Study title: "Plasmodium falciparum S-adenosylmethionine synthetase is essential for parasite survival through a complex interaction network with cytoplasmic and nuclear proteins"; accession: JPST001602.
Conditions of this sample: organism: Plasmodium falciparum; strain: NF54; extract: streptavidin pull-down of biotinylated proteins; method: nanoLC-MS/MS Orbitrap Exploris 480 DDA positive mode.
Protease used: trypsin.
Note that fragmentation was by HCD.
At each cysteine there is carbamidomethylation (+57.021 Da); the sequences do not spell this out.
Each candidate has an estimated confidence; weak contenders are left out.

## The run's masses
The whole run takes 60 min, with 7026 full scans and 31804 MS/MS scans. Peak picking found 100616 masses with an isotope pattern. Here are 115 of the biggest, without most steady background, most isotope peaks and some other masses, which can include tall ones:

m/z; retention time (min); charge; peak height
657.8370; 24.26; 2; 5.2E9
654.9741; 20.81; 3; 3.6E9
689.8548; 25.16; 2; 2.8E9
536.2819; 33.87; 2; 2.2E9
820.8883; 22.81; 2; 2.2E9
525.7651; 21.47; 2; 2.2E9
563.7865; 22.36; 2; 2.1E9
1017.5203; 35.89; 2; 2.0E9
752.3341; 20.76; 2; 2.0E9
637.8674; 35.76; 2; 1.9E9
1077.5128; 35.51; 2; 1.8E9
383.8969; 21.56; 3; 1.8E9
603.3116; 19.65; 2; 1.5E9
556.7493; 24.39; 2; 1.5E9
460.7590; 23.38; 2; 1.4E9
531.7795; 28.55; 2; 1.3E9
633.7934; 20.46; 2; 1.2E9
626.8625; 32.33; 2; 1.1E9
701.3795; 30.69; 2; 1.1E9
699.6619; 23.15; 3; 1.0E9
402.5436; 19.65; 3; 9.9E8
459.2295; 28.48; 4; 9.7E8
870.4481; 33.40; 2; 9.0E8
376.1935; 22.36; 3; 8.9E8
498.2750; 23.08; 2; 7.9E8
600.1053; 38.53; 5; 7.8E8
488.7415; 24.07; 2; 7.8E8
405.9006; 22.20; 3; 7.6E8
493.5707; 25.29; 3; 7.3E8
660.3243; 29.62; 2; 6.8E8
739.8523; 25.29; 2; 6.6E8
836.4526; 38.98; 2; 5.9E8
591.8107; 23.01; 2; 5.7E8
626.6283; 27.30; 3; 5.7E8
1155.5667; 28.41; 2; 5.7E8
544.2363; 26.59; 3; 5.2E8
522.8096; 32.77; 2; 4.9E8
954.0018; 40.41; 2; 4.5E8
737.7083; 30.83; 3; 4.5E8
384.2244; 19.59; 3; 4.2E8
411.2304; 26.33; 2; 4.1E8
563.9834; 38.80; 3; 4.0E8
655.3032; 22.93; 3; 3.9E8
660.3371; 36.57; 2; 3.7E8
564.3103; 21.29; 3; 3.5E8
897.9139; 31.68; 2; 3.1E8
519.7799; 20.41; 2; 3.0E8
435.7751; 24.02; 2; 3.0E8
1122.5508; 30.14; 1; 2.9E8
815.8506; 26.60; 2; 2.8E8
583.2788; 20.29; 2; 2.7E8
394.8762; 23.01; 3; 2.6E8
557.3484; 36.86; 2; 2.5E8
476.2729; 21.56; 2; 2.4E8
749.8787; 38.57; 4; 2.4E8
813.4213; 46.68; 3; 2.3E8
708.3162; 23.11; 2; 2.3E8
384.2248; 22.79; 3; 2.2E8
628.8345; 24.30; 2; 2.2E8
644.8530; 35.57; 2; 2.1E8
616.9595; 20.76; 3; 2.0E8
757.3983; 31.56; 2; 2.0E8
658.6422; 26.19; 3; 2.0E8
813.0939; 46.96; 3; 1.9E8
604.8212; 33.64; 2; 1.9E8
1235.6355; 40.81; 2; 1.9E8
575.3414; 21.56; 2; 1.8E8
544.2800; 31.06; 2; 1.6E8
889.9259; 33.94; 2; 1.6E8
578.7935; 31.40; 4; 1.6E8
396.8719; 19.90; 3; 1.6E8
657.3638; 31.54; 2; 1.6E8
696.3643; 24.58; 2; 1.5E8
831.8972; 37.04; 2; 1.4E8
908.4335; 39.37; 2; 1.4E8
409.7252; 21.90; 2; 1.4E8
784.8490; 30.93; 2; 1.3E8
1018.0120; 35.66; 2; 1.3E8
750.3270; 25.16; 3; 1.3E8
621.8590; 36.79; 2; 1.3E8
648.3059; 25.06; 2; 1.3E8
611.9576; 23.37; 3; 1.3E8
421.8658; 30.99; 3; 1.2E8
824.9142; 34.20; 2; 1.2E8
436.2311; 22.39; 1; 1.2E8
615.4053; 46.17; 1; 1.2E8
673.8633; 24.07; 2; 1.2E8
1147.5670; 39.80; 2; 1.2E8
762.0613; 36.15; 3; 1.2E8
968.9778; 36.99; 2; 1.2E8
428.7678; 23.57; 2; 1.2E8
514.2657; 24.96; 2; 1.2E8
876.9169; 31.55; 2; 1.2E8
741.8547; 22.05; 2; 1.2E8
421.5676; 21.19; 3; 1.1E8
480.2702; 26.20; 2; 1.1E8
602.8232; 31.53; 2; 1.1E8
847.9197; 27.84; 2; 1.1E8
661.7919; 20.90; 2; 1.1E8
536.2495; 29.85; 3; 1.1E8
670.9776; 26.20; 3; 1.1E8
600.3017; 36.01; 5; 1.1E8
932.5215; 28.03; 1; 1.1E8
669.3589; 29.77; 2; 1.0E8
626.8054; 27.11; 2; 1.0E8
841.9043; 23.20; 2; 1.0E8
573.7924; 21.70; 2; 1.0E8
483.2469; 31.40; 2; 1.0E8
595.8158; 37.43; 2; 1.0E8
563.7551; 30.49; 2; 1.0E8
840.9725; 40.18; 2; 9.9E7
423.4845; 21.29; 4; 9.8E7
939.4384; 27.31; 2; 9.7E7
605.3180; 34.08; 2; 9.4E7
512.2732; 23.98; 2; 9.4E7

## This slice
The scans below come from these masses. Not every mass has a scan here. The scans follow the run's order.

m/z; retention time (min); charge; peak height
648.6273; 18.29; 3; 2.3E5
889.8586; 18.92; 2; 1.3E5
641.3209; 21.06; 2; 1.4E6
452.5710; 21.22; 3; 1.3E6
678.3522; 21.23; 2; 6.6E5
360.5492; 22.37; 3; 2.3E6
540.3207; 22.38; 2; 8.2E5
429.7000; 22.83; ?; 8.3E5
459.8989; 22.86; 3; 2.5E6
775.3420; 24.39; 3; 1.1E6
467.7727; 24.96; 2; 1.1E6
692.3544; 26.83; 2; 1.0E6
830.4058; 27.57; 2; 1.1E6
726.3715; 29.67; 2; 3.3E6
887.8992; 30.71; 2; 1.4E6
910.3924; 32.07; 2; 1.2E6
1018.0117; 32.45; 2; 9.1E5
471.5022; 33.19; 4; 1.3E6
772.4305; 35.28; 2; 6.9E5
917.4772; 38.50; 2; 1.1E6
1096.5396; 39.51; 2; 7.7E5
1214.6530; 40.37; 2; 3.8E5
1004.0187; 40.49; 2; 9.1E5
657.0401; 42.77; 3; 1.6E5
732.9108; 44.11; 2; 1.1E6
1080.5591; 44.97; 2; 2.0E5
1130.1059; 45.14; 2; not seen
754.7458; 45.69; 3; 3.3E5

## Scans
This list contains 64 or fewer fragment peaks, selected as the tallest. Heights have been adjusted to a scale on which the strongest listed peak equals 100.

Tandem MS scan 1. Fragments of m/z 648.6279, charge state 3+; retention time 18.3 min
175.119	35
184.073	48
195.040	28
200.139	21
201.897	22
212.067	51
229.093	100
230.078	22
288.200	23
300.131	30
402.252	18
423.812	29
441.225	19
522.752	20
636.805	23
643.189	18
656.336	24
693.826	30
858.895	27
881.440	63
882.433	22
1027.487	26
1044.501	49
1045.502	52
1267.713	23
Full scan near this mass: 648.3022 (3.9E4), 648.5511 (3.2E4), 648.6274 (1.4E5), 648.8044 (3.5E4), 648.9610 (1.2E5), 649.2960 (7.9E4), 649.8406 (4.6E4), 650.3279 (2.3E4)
Assignments:
  175.119 y1
  212.067 b2-17
  229.093 b2
  230.078 int. ND
  288.200 y2
  300.131 b3
  402.252 y3
  441.225 y7^2
  522.752 y8^2
  636.805 y10^2
  693.826 y11^2
  881.440 y7
  1027.487 y8-17
  1044.501 y8
  1045.502 y8 isotope
Possible sequences:
1) NNAEENDLYNNNHNLR (prob. 0.99)

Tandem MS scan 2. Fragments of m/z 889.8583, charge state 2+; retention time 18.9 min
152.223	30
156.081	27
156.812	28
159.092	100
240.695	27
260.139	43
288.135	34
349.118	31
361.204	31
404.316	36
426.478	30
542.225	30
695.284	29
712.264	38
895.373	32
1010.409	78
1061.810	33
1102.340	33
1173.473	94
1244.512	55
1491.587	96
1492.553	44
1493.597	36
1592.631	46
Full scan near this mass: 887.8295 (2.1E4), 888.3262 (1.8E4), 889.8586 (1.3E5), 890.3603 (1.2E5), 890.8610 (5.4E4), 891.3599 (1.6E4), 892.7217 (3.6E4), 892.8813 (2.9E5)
Assignments:
  159.092 W immonium
  260.139 a2
  288.135 b2
  349.118 int. TSC
  895.373 y7
  1010.409 y8
  1173.473 y9
  1244.512 y10
  1491.587 y12
  1592.631 y13
Possible sequences:
1) WTSCAYDQCTEETK (prob. 0.90)

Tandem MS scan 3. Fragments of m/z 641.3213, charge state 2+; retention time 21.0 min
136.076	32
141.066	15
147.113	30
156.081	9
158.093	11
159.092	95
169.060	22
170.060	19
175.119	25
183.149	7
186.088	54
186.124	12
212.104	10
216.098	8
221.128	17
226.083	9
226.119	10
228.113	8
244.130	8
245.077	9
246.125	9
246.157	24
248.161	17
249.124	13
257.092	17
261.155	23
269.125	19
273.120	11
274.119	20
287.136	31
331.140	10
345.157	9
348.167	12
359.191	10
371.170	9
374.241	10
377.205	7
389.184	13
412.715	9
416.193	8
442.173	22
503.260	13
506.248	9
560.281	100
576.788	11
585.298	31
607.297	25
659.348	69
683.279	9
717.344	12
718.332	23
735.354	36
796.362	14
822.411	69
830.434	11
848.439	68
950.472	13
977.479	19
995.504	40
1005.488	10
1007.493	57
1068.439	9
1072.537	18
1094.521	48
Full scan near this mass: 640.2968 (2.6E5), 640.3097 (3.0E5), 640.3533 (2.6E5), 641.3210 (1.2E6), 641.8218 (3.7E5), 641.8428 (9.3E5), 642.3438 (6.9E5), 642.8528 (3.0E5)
Assignments:
  147.113 y1
  158.093 a2
  169.060 b2-17
  186.088 b2
  248.161 y2
  269.125 b3-18
  287.136 b3
  359.191 y3-18
  377.205 y3
  416.193 b4-18
  506.248 y4
  607.297 y5
  717.344 y6-18
  718.332 y6-17
  735.354 y6
  830.434 y7-18
  848.439 y7
  995.504 y8
Possible sequences:
1) ANTFIQTEETK (prob. 0.99)

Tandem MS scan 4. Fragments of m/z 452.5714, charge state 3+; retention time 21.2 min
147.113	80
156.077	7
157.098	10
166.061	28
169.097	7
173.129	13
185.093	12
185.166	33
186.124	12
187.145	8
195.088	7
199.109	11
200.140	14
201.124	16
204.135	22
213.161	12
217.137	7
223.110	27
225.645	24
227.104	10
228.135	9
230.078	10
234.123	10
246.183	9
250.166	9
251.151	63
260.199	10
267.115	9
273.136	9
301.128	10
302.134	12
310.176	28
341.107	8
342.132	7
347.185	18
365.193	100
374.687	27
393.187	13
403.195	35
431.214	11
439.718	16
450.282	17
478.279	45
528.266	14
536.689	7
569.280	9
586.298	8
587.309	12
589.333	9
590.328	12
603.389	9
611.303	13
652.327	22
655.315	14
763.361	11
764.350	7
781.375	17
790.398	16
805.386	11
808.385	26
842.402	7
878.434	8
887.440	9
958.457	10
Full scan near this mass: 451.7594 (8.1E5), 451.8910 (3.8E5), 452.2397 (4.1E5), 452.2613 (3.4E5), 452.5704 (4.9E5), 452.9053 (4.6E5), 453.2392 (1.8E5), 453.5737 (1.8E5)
Assignments:
  147.113 y1
  251.151 b2
  310.176 y2
  342.132 int. PED
  347.185 b3-18
  365.193 b3
  439.718 y7^2
  450.282 a4
  478.279 b4
  652.327 y5
  763.361 y6-18
  764.350 y6-17
  781.375 y6
  878.434 y7
Possible sequences:
1) IHNIPEDNLYK (prob. 0.99)

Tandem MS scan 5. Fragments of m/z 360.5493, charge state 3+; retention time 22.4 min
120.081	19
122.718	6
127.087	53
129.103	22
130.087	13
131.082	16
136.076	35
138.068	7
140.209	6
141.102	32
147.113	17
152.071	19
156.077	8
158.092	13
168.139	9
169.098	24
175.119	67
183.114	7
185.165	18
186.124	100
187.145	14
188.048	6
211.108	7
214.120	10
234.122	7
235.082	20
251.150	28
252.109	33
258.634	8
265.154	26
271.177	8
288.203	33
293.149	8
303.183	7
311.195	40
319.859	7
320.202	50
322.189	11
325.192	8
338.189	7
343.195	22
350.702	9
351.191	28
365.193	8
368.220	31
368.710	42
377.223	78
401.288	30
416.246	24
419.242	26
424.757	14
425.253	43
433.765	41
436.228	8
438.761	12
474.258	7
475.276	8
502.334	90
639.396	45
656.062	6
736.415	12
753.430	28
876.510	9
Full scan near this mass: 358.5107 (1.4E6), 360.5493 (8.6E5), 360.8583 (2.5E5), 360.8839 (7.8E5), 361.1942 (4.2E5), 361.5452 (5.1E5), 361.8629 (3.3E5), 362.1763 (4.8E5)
Assignments:
  158.092 y1-17
  175.119 y1
  186.124 a2
  214.120 b2
  252.109 int. NH
  271.177 y2-17
  288.203 y2
  311.195 y5-18^2
  320.202 y5^2
  365.193 int. INH
  368.220 y6-18^2
  368.710 y6-17^2
  377.223 y6^2
  401.288 y3
  424.757 y7-18^2
  425.253 y7-17^2
  433.765 y7^2
  502.334 y4
  639.396 y5
  736.415 y6-17
  753.430 y6
Possible sequences:
1) NVINHTLLR (prob. 0.99)

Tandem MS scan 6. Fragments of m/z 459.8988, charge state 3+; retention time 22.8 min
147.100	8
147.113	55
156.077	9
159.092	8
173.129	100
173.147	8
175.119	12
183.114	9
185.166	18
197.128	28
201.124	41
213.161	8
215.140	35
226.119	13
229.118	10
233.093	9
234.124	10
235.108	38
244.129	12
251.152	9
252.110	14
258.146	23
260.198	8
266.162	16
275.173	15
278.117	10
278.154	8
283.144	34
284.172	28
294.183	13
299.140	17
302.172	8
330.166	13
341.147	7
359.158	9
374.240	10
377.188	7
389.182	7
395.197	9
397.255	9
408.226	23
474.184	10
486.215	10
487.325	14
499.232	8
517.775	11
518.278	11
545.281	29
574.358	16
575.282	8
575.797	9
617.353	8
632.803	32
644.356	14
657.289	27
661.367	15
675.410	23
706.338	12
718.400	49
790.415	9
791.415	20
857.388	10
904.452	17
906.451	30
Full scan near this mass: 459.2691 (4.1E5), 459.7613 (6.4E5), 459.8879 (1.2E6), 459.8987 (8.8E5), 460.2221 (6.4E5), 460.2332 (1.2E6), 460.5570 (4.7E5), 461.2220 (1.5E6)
Assignments:
  147.113 y1
  201.124 a2
  229.118 b2
  294.183 y2
  359.158 b6-17^2
  408.226 y3
  474.184 int. DDKD
  499.232 int. DFVH
  517.775 y8^2
  518.278 y8^2 isotope
  545.281 y4
  575.282 y9^2
  632.803 y10^2
  644.356 y5
  791.415 y6
  906.451 y7
Possible sequences:
1) IDDKDFVHNFK (prob. 0.99)
Likely co-fragmented peptide: FYYNETYIHK, charge 3, m/z 459.89; its peaks: y2 284.172, y3 397.255, y5 661.367, y6 790.415, y7 904.452

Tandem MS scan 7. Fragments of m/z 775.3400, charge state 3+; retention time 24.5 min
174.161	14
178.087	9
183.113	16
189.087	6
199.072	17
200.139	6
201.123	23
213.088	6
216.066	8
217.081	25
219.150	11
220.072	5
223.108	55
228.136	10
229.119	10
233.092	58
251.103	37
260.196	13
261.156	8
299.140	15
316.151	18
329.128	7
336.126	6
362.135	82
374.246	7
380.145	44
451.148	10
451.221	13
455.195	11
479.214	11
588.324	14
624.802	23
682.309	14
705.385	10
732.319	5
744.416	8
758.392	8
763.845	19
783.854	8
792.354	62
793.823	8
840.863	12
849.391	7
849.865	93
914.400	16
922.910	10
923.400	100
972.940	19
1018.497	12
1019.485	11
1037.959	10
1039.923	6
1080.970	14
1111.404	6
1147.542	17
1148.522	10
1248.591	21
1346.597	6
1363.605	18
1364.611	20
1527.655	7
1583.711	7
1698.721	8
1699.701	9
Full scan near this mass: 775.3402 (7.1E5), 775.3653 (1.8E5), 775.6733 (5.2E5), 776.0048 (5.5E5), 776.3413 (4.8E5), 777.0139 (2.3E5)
Assignments:
  189.087 int. SE-28
  199.072 int. SE-18
  201.123 int. EV-28
  217.081 int. SE
  223.108 a2
  229.119 int. EV
  233.092 b2-18
  251.103 b2
  260.196 y2
  316.151 int. SEV
  329.128 int. PCA
  362.135 b3-18
  380.145 b3
  451.148 int. N(+0.98)GYD
  451.221 a4
  479.214 b4
  588.324 y5
  624.802 y10^2
  682.309 y11^2
  744.416 y6
  763.845 y12^2
  792.354 y13^2
  840.863 y14-18^2
  849.865 y14^2
  914.400 y15-18^2
  923.400 y15^2
  972.940 y16^2
  1018.497 y8
  1080.970 y18^2
  1147.542 y9
  1248.591 y10
  1346.597 y11-17
  1363.605 y11
  1364.611 y11 isotope
  1583.711 y13
  1698.721 y14
Possible sequences:
1) YSEVFN(+0.98)GYDTECNRPCAIK (prob. 0.99)

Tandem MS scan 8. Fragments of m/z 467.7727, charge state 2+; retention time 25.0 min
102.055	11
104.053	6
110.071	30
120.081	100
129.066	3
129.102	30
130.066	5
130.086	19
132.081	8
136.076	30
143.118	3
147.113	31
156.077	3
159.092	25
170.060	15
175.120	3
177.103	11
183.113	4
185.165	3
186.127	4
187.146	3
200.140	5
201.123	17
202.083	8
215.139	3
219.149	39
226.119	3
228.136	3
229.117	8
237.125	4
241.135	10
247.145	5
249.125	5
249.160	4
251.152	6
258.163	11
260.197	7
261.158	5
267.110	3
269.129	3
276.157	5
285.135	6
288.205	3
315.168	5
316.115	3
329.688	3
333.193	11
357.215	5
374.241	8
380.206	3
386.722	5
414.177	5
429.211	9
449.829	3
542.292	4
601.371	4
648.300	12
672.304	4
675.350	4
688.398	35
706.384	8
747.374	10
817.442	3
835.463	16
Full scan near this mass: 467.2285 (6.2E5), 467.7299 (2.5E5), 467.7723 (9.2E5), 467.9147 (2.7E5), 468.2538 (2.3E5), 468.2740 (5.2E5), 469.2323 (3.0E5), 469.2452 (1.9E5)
Assignments:
  120.081 F immonium
  129.102 y1-18
  130.086 y1-17
  147.113 y1
  200.140 int. NI-28
  202.083 int. SN
  219.149 a2
  228.136 int. NI
  247.145 b2
  260.197 y2
  315.168 int. SNI
  357.215 y3-17
  374.241 y3
  429.211 int. SNIN
  601.371 y5
  675.350 b6
  688.398 y6
  835.463 y7
Possible sequences:
1) VFSNINIK (prob. 0.99)

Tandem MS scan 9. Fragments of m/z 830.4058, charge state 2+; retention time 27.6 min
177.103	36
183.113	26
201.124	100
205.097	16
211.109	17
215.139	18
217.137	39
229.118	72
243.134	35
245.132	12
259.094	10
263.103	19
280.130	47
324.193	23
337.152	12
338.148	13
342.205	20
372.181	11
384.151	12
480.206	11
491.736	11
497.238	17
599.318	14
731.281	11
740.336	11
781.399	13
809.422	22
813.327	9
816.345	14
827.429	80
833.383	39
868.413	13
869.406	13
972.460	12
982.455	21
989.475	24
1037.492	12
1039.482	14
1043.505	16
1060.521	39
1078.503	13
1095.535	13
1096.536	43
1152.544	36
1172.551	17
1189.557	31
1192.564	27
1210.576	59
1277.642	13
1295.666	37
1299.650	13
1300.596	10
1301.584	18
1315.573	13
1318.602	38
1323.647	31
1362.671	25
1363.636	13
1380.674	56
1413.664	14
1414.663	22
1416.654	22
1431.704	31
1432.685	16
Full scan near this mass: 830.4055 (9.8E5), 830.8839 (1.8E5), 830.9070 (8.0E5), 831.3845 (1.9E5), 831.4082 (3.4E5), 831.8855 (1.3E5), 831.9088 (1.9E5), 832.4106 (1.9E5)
Assignments:
  177.103 int. GF-28
  201.124 a2
  205.097 int. GF
  211.109 b2-18
  215.139 int. LE-28
  229.118 b2
  243.134 int. LE
  259.094 int. EE
  263.103 y2-17
  280.130 y2
  324.193 b3-18
  337.152 y3
  342.205 b3
  384.151 int. PGDN
  497.238 int. PGDNI
  809.422 b7-18
  816.345 y8-17
  827.429 b7
  833.383 y8
  972.460 y9-17
  989.475 y9
  1043.505 y10-17
  1060.521 y10
  1078.503 b10-18
  1096.536 b10
  1172.551 y11-17
  1189.557 y11
  1192.564 b11-18
  1210.576 b11
  1295.666 a12
  1300.596 y12-18
  1301.584 y12-17
  1318.602 y12
  1323.647 b12
  1362.671 b13-18
  1363.636 b13-17
  1380.674 b13
  1413.664 y13-18
  1414.663 y13-17
  1431.704 y13
Possible sequences:
1) EVLEEARPGDNIGFN (prob. 0.99)

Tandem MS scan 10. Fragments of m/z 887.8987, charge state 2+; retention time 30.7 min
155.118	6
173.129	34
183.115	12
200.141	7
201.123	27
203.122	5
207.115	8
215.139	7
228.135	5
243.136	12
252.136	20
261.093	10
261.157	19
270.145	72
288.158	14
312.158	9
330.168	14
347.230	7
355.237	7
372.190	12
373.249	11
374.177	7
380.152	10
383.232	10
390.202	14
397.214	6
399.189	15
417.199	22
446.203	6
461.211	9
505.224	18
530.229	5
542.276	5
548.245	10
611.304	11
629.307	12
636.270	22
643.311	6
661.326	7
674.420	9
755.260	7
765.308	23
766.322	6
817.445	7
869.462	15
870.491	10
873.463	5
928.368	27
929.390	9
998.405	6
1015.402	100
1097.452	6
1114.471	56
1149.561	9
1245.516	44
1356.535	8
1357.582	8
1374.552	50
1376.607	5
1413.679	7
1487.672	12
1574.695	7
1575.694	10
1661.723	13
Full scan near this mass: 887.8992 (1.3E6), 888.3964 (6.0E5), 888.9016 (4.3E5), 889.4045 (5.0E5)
Assignments:
  173.129 a2
  183.115 b2-18
  201.123 b2
  215.139 int. IE-28
  243.136 int. IE
  261.093 int. EM
  261.157 y2
  270.145 b3-18
  288.158 b3
  312.158 int. SIE-18
  330.168 int. SIE
  372.190 y3-18
  374.177 int. IEM
  383.232 b4-18
  390.202 y3
  417.199 int. SSIE
  461.211 int. SIEM
  505.224 y4
  636.270 y5
  643.311 b6-18
  661.326 b6
  765.308 y6
  928.368 y7
  1015.402 y8
  1097.452 y9-17
  1114.471 y9
  1245.516 y10
  1356.535 y11-18
  1374.552 y11
  1574.695 y13
  1575.694 y13 isotope
  1661.723 y14
Possible sequences:
1) ISSIEMVSYEMDENK (prob. 0.99)

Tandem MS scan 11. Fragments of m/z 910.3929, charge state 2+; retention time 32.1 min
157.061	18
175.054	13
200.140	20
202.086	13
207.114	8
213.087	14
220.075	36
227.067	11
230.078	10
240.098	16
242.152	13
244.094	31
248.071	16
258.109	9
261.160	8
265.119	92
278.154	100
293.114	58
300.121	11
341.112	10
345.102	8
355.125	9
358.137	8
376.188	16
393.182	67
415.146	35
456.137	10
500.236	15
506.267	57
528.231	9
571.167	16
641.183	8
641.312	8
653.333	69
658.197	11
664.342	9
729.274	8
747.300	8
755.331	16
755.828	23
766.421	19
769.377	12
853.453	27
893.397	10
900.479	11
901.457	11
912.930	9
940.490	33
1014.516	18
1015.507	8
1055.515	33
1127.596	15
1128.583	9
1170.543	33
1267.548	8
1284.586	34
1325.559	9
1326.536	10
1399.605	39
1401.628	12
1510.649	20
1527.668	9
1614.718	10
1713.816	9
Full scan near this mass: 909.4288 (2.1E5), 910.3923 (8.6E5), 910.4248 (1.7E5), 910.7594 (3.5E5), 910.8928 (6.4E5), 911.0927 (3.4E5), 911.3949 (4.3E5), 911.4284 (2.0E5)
Assignments:
  230.078 int. DN
  240.098 int. EQ-18
  244.094 int. QD
  258.109 int. EQ
  261.160 int. LF
  265.119 a2
  278.154 y2
  293.114 b2
  358.137 int. QDN
  376.188 int. FLD
  393.182 y3
  506.267 y4
  653.333 y5
  755.331 y13-18^2
  755.828 y13-17^2
  766.421 y6
  853.453 y7
  940.490 y8
  1055.515 y9
  1170.543 y10
  1267.548 y11-17
  1284.586 y11
  1399.605 y12
  1510.649 y13-17
  1527.668 y13
Possible sequences:
1) YEQDNDDSSLFLDMK (prob. 0.99)

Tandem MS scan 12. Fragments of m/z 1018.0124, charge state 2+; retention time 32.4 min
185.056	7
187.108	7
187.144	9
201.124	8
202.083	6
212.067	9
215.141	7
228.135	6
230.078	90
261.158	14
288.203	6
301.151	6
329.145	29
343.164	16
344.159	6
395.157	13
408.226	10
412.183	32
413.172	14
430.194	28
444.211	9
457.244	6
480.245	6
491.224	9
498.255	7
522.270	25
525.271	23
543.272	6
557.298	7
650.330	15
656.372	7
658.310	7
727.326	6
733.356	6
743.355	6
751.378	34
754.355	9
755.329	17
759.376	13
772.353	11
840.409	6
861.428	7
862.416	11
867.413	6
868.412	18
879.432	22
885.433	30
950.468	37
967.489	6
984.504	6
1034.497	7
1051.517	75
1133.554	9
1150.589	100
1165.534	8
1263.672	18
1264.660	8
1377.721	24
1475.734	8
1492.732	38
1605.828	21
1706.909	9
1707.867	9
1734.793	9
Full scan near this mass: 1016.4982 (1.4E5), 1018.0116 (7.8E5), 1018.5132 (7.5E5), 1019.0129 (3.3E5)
Assignments:
  187.144 int. TL-28
  201.124 int. VT
  202.083 a2
  212.067 b2-18
  215.141 int. TL
  228.135 int. NI
  230.078 b2
  261.158 y2
  301.151 a3
  329.145 b3
  343.164 int. LDN
  344.159 int. TQN
  408.226 y3
  412.183 b4-18
  413.172 b4-17
  430.194 b4
  444.211 int. TLDN
  491.224 int. TQNF
  522.270 y4
  525.271 b5-18
  543.272 b5
  650.330 y5
  658.310 b6
  733.356 y6-18
  751.378 y6
  755.329 b7-17
  772.353 b7
  861.428 y7-18
  862.416 y7-17
  867.413 b8-18
  868.412 b8-17
  879.432 y7
  885.433 b8
  950.468 y8
  967.489 b9-17
  984.504 b9
  1034.497 y9-17
  1051.517 y9
  1133.554 y10-17
  1150.589 y10
  1263.672 y11
  1377.721 y12
  1475.734 y13-17
  1492.732 y13
  1605.828 y14
Possible sequences:
1) DNVTLDNIVTAQTQNFNK (prob. 0.99)

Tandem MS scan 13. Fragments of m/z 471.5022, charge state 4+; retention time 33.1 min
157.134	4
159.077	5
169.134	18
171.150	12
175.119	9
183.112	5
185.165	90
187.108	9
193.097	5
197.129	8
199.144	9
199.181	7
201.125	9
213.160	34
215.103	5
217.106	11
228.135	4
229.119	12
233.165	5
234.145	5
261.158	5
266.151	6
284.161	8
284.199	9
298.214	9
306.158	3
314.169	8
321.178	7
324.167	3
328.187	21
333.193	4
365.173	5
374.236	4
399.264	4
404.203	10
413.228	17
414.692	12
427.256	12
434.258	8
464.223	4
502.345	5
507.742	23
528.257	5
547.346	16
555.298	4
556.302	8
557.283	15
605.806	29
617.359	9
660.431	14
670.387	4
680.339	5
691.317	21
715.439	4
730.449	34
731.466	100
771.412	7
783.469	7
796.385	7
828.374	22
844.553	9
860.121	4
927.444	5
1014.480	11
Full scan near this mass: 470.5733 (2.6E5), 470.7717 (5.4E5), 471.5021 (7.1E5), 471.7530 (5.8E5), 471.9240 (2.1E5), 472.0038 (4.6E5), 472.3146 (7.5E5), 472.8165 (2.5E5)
Assignments:
  175.119 y1
  201.125 a2
  229.119 b2
  266.151 int. PVS-18
  284.161 int. PVS
  298.214 int. VVV
  306.158 int. SVH-18
  314.169 int. DVV
  324.167 int. SVH
  328.187 b3
  399.264 a4
  404.203 y10^3
  413.228 y3
  414.692 y6^2
  427.256 b4
  464.223 y7^2
  507.742 y8^2
  528.257 y4
  557.283 y9^2
  605.806 y10^2
  691.317 y5
  828.374 y6
  927.444 y7
  1014.480 y8
Possible sequences:
1) LDVVVFPVSVHYDHTR (prob. 0.99)
Likely co-fragmented peptide: VIALLLSSK, charge 2, m/z 472.32; its peaks: b2 213.160, y2 234.145, b3 284.199, y3 321.178, y4 434.258, y5 547.346, y6 660.431, y7 731.466, y8 844.553

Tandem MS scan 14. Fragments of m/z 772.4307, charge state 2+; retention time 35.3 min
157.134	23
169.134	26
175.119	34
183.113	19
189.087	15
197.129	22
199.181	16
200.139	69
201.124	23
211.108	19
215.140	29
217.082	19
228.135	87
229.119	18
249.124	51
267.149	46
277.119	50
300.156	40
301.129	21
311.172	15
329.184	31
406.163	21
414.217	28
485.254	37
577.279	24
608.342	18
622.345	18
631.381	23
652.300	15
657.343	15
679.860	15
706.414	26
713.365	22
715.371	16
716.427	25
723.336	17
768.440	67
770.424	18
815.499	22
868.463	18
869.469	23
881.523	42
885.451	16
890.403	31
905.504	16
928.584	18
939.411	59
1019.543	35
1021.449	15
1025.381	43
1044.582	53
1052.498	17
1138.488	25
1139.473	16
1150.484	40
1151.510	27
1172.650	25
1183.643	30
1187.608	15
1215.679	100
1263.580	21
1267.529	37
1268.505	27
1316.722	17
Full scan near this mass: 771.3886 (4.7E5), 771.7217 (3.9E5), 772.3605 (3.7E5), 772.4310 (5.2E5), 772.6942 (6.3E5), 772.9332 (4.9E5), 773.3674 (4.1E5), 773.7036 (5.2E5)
Assignments:
  200.139 a2
  211.108 b2-17
  228.135 b2
  300.156 int. IDA
  311.172 b3-18
  329.184 b3
  608.342 y11^2
  706.414 y6
  905.504 y8
  1019.543 y9
  1215.679 y11
  1316.722 y12
Possible sequences:
1) NLTPVNAQFIDAIK (prob. 0.75)
2) other (prob. 0.25)

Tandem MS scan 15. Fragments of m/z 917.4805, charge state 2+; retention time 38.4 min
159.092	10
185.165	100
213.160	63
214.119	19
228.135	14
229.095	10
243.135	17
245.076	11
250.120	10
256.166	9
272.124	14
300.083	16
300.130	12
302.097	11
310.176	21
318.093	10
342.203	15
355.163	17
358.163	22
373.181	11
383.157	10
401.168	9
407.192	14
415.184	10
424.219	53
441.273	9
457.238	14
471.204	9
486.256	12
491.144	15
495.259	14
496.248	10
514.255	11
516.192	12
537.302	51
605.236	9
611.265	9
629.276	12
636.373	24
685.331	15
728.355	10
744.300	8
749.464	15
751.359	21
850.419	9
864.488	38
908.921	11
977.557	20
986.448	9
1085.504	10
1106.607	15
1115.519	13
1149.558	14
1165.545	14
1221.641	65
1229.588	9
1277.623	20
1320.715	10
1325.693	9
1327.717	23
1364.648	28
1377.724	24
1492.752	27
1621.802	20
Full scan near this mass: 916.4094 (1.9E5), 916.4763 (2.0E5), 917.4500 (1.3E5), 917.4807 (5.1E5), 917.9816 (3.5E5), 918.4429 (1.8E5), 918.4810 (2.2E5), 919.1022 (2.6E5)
Assignments:
  185.165 a2
  213.160 b2
  228.135 int. IN
  243.135 int. LE
  245.076 int. ED
  272.124 int. DGV
  302.097 int. EDG
  310.176 y2
  342.203 b3
  358.163 int. LED
  401.168 int. EDGV
  407.192 y3-17
  415.184 int. LEDG
  424.219 y3
  441.273 int. IDLV
  457.238 b4
  486.256 a5
  496.248 b5-18
  514.255 b5
  537.302 y4
  636.373 y5
  728.355 b7
  749.464 y6
  864.488 y7
  977.557 y8
  1085.504 b10
  1106.607 y9
  1221.641 y10
  1320.715 y11
  1377.724 y12
  1492.752 y13
  1621.802 y14
Possible sequences:
1) VLEDGVDEIDLVINYK (prob. 0.99)

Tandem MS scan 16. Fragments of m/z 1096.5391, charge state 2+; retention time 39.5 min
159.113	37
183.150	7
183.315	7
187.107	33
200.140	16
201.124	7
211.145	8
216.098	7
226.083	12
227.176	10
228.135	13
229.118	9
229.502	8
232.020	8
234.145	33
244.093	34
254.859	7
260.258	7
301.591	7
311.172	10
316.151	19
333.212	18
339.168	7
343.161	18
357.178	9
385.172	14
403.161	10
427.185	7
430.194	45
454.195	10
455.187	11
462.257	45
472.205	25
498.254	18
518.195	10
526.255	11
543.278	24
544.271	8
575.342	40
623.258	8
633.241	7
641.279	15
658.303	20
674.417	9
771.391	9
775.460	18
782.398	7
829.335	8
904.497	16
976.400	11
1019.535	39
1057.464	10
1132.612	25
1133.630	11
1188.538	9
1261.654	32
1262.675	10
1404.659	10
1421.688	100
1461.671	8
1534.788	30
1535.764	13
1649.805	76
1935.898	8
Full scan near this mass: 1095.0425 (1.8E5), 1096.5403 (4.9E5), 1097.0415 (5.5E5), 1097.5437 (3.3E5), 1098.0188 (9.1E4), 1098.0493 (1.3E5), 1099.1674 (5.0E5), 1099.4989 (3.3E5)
Assignments:
  159.113 a2
  187.107 b2
  200.140 int. NI-28
  201.124 int. TV
  216.098 int. EN-28
  226.083 int. EN-18
  228.135 int. NI
  229.118 int. VE
  234.145 y2
  244.093 int. EN
  316.151 b3
  333.212 y3
  339.168 int. ENI-18
  343.161 int. VEN
  357.178 int. ENI
  430.194 b4
  462.257 y4
  472.205 int. ENID
  518.195 int. DICE
  526.255 b5-17
  543.278 b5
  575.342 y5
  641.279 b6-17
  658.303 b6
  674.417 y6
  771.391 b7
  775.460 y7
  904.497 y8
  1019.535 y9
  1132.612 y10
  1261.654 y11
  1404.659 y12-17
  1421.688 y12
  1534.788 y13
  1649.805 y14
Possible sequences:
1) SVENIDICEIDETVIEVSK (prob. 0.99)

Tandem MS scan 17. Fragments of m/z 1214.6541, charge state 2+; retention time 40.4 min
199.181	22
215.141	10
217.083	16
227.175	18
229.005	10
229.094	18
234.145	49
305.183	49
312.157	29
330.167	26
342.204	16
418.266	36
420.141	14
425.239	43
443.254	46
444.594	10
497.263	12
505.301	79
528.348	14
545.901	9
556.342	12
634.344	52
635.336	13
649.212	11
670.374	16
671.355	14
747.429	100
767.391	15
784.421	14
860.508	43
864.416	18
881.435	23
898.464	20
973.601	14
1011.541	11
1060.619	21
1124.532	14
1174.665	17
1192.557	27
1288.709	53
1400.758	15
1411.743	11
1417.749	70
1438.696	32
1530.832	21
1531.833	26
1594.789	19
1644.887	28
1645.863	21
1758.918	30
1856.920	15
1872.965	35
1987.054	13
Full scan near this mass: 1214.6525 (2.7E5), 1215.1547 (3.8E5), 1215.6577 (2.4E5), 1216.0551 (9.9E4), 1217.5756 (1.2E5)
Assignments:
  199.181 a2
  215.141 int. TL
  217.083 int. DT
  227.175 b2
  229.094 int. NN
  234.145 y2
  305.183 y3
  312.157 int. LDT-18
  330.167 int. LDT
  342.204 b3
  418.266 y4
  425.239 b4-18
  443.254 b4
  505.301 y5
  556.342 b5
  634.344 y6
  670.374 b6
  747.429 y7
  767.391 b7-17
  784.421 b7
  860.508 y8
  881.435 b8-17
  898.464 b8
  973.601 y9
  1011.541 b9
  1060.619 y10
  1174.665 y11
  1288.709 y12
  1417.749 y13
  1438.696 b13-17
  1530.832 y14
  1531.833 y14 isotope
  1644.887 y15
  1758.918 y16
  1872.965 y17
Possible sequences:
1) ILDTLNNNLENNSLILESIASK (prob. 0.99)

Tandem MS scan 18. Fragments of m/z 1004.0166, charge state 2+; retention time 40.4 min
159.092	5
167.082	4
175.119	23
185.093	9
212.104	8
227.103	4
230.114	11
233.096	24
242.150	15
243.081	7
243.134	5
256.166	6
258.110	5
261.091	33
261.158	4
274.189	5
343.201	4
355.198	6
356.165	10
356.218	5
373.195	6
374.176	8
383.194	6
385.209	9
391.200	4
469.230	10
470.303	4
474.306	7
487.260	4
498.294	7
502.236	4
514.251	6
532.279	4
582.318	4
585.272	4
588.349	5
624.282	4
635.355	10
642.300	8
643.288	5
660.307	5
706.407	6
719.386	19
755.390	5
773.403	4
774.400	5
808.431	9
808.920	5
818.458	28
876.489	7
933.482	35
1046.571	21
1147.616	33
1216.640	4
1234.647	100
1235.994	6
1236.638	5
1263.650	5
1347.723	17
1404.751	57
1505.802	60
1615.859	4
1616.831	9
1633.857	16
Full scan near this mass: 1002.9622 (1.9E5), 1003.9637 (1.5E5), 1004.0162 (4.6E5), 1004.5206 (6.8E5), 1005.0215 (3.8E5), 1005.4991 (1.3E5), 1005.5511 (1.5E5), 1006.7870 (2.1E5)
Assignments:
  175.119 y1
  212.104 int. QT-18
  230.114 int. QT
  233.096 a2
  242.150 int. IQ
  243.081 b2-18
  261.091 b2
  274.189 y2
  343.201 int. IQT
  356.165 b3-18
  374.176 b3
  474.306 y4
  502.236 b4
  585.272 b5-18
  588.349 y5
  642.300 b6-18
  643.288 b6-17
  660.307 b6
  719.386 y6
  808.431 y15-18^2
  808.920 y15-17^2
  818.458 y7
  933.482 y8
  1046.571 y9
  1147.616 y10
  1216.640 y11-18
  1234.647 y11
  1347.723 y12
  1404.751 y13
  1505.802 y14
  1615.859 y15-18
  1616.831 y15-17
  1633.857 y15
Possible sequences:
1) EMIQTGISTIDVMNSIVR (prob. 0.99)

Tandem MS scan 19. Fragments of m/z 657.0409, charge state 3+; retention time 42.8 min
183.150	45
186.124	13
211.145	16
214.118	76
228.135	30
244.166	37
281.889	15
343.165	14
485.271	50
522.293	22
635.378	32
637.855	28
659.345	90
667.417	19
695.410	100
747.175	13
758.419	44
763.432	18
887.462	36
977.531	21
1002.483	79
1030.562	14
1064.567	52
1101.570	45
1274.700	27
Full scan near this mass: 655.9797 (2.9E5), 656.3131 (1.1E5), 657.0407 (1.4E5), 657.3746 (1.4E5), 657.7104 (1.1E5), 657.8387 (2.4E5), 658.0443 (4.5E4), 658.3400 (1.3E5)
Assignments:
  183.150 int. LP-28
  211.145 int. LP
  228.135 int. NL
  485.271 b4
  522.293 y4
  635.378 y5
  637.855 y11^2
  667.417 a6
  695.410 b6
  763.432 y6
  977.531 y8
  1064.567 y9
  1274.700 y11
Possible sequences:
1) KENLPIPLSDVQIFLDK (prob. 0.90)
Likely co-fragmented peptide: VNVDEVGGEALGR, charge 2, m/z 657.84; its peaks: b2 214.118, y7 659.345, y8 758.419, y9 887.462, y10 1002.483

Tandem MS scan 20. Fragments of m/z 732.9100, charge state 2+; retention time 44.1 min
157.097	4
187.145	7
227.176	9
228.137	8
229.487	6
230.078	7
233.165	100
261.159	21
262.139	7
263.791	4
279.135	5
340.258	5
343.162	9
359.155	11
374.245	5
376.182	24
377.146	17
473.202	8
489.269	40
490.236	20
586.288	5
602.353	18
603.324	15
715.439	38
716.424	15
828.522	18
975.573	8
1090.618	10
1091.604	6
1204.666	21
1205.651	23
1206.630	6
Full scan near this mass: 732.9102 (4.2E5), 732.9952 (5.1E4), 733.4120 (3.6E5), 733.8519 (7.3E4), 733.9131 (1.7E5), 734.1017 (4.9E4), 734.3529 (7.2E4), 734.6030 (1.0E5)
Assignments:
  227.176 int. IL
  228.137 int. IN
  230.078 int. ND
  233.165 a2
  261.159 b2
  262.139 y2
  340.258 int. ILI
  343.162 int. IND
  359.155 y3-17
  374.245 int. FIL
  376.182 y3
  377.146 int. NDF
  473.202 b4-17
  489.269 y4
  490.236 b4
  602.353 y5
  715.439 y6
  828.522 y7
  975.573 y8
  1090.618 y9
  1204.666 y10
Possible sequences:
1) FINDFILILNDK (prob. 0.99)

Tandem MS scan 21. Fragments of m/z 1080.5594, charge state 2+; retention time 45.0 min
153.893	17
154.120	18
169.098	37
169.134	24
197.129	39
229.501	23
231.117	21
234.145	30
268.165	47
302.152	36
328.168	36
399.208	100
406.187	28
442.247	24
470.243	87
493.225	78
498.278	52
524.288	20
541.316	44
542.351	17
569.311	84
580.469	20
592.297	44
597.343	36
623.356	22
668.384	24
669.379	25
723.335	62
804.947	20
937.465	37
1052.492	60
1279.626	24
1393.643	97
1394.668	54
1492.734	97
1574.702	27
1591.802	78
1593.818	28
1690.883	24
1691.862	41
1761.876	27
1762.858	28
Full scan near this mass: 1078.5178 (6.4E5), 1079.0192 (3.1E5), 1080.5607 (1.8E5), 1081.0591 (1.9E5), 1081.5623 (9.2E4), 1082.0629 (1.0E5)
Assignments:
  169.098 b2
  169.134 int. PV-28
  197.129 int. PV
  231.117 int. VM
  234.145 y2
  268.165 b3
  302.152 int. VMA
  328.168 int. PVM
  399.208 b4
  442.247 a5
  470.243 b5
  493.225 y5
  498.278 int. PVMAV
  541.316 a6
  569.311 b6
  592.297 y6
  597.343 int. PVMAVV
  668.384 b7
  723.335 y7
  937.465 y9
  1052.492 y10
  1279.626 y12
  1492.734 y14
  1591.802 y15
  1690.883 y16
Possible sequences:
1) APVMAVVVNNIDTLMVSGDSK (prob. 0.99)

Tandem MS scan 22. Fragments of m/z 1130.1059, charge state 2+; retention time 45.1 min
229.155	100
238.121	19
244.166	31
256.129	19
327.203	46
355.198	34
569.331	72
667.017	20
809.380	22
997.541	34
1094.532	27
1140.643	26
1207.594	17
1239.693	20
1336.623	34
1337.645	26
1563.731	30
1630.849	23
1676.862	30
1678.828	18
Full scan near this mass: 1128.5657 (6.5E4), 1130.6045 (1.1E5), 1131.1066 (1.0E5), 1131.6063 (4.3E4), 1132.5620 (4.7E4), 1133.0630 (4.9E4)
Assignments:
  229.155 y2
  238.121 int. PTG-18
  256.129 int. PTG
  355.198 int. PTGV
  809.380 b7
  1094.532 b10
  1207.594 b11
  1336.623 b12
  1676.862 b15
Possible sequences:
1) HLDNLSEADVLELNIPTGVPL (prob. 0.90)

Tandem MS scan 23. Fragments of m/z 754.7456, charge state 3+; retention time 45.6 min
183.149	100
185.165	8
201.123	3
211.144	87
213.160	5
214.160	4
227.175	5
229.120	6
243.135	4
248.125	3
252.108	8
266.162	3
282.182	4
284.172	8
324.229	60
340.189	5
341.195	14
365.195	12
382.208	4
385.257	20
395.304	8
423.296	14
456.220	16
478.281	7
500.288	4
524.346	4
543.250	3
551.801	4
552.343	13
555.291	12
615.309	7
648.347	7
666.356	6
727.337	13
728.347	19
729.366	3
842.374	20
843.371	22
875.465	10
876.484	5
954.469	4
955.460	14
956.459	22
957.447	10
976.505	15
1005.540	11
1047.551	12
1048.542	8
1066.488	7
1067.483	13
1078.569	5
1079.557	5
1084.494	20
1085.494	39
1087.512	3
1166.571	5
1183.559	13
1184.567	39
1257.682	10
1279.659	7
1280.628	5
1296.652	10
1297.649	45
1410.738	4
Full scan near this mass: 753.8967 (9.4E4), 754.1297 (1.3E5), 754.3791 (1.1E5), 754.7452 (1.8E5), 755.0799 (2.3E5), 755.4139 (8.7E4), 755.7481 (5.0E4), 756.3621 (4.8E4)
Assignments:
  252.108 b2
  365.195 b3
  382.208 b7^2
  385.257 y3
  478.281 b4
  500.288 y4
  551.801 b10^2
  615.309 y5
  648.347 b6-18
  666.356 b6
  875.465 y7
  876.484 b8
  976.505 y8
  1005.540 b9
  1047.551 y9
  1257.682 y11
Possible sequences:
1) NHIISTPLEPLATFLDDPLR (prob. 0.99)

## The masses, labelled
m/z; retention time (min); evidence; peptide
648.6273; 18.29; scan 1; NNAEENDLYNNNHNLR
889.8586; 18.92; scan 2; WTSCAYDQCTEETK
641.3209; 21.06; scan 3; ANTFIQTEETK
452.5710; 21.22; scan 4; IHNIPEDNLYK
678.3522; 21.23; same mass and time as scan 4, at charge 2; IHNIPEDNLYK
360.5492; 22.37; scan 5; NVINHTLLR
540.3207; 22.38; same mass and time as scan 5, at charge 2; NVINHTLLR
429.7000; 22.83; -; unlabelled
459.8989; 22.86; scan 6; IDDKDFVHNFK
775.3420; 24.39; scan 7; YSEVFN(+0.98)GYDTECNRPCAIK
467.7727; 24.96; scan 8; VFSNINIK
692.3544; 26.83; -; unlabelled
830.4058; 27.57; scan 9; EVLEEARPGDNIGFN
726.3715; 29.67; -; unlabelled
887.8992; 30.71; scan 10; ISSIEMVSYEMDENK
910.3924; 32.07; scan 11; YEQDNDDSSLFLDMK
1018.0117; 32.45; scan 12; DNVTLDNIVTAQTQNFNK
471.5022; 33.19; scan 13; LDVVVFPVSVHYDHTR
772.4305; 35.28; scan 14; NLTPVNAQFIDAIK (uncertain)
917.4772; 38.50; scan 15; VLEDGVDEIDLVINYK
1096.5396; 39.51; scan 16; SVENIDICEIDETVIEVSK
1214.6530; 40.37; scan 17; ILDTLNNNLENNSLILESIASK
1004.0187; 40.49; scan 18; EMIQTGISTIDVMNSIVR
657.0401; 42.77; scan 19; KENLPIPLSDVQIFLDK
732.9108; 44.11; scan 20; FINDFILILNDK
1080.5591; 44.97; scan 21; APVMAVVVNNIDTLMVSGDSK
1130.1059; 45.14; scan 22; HLDNLSEADVLELNIPTGVPL
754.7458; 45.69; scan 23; NHIISTPLEPLATFLDDPLR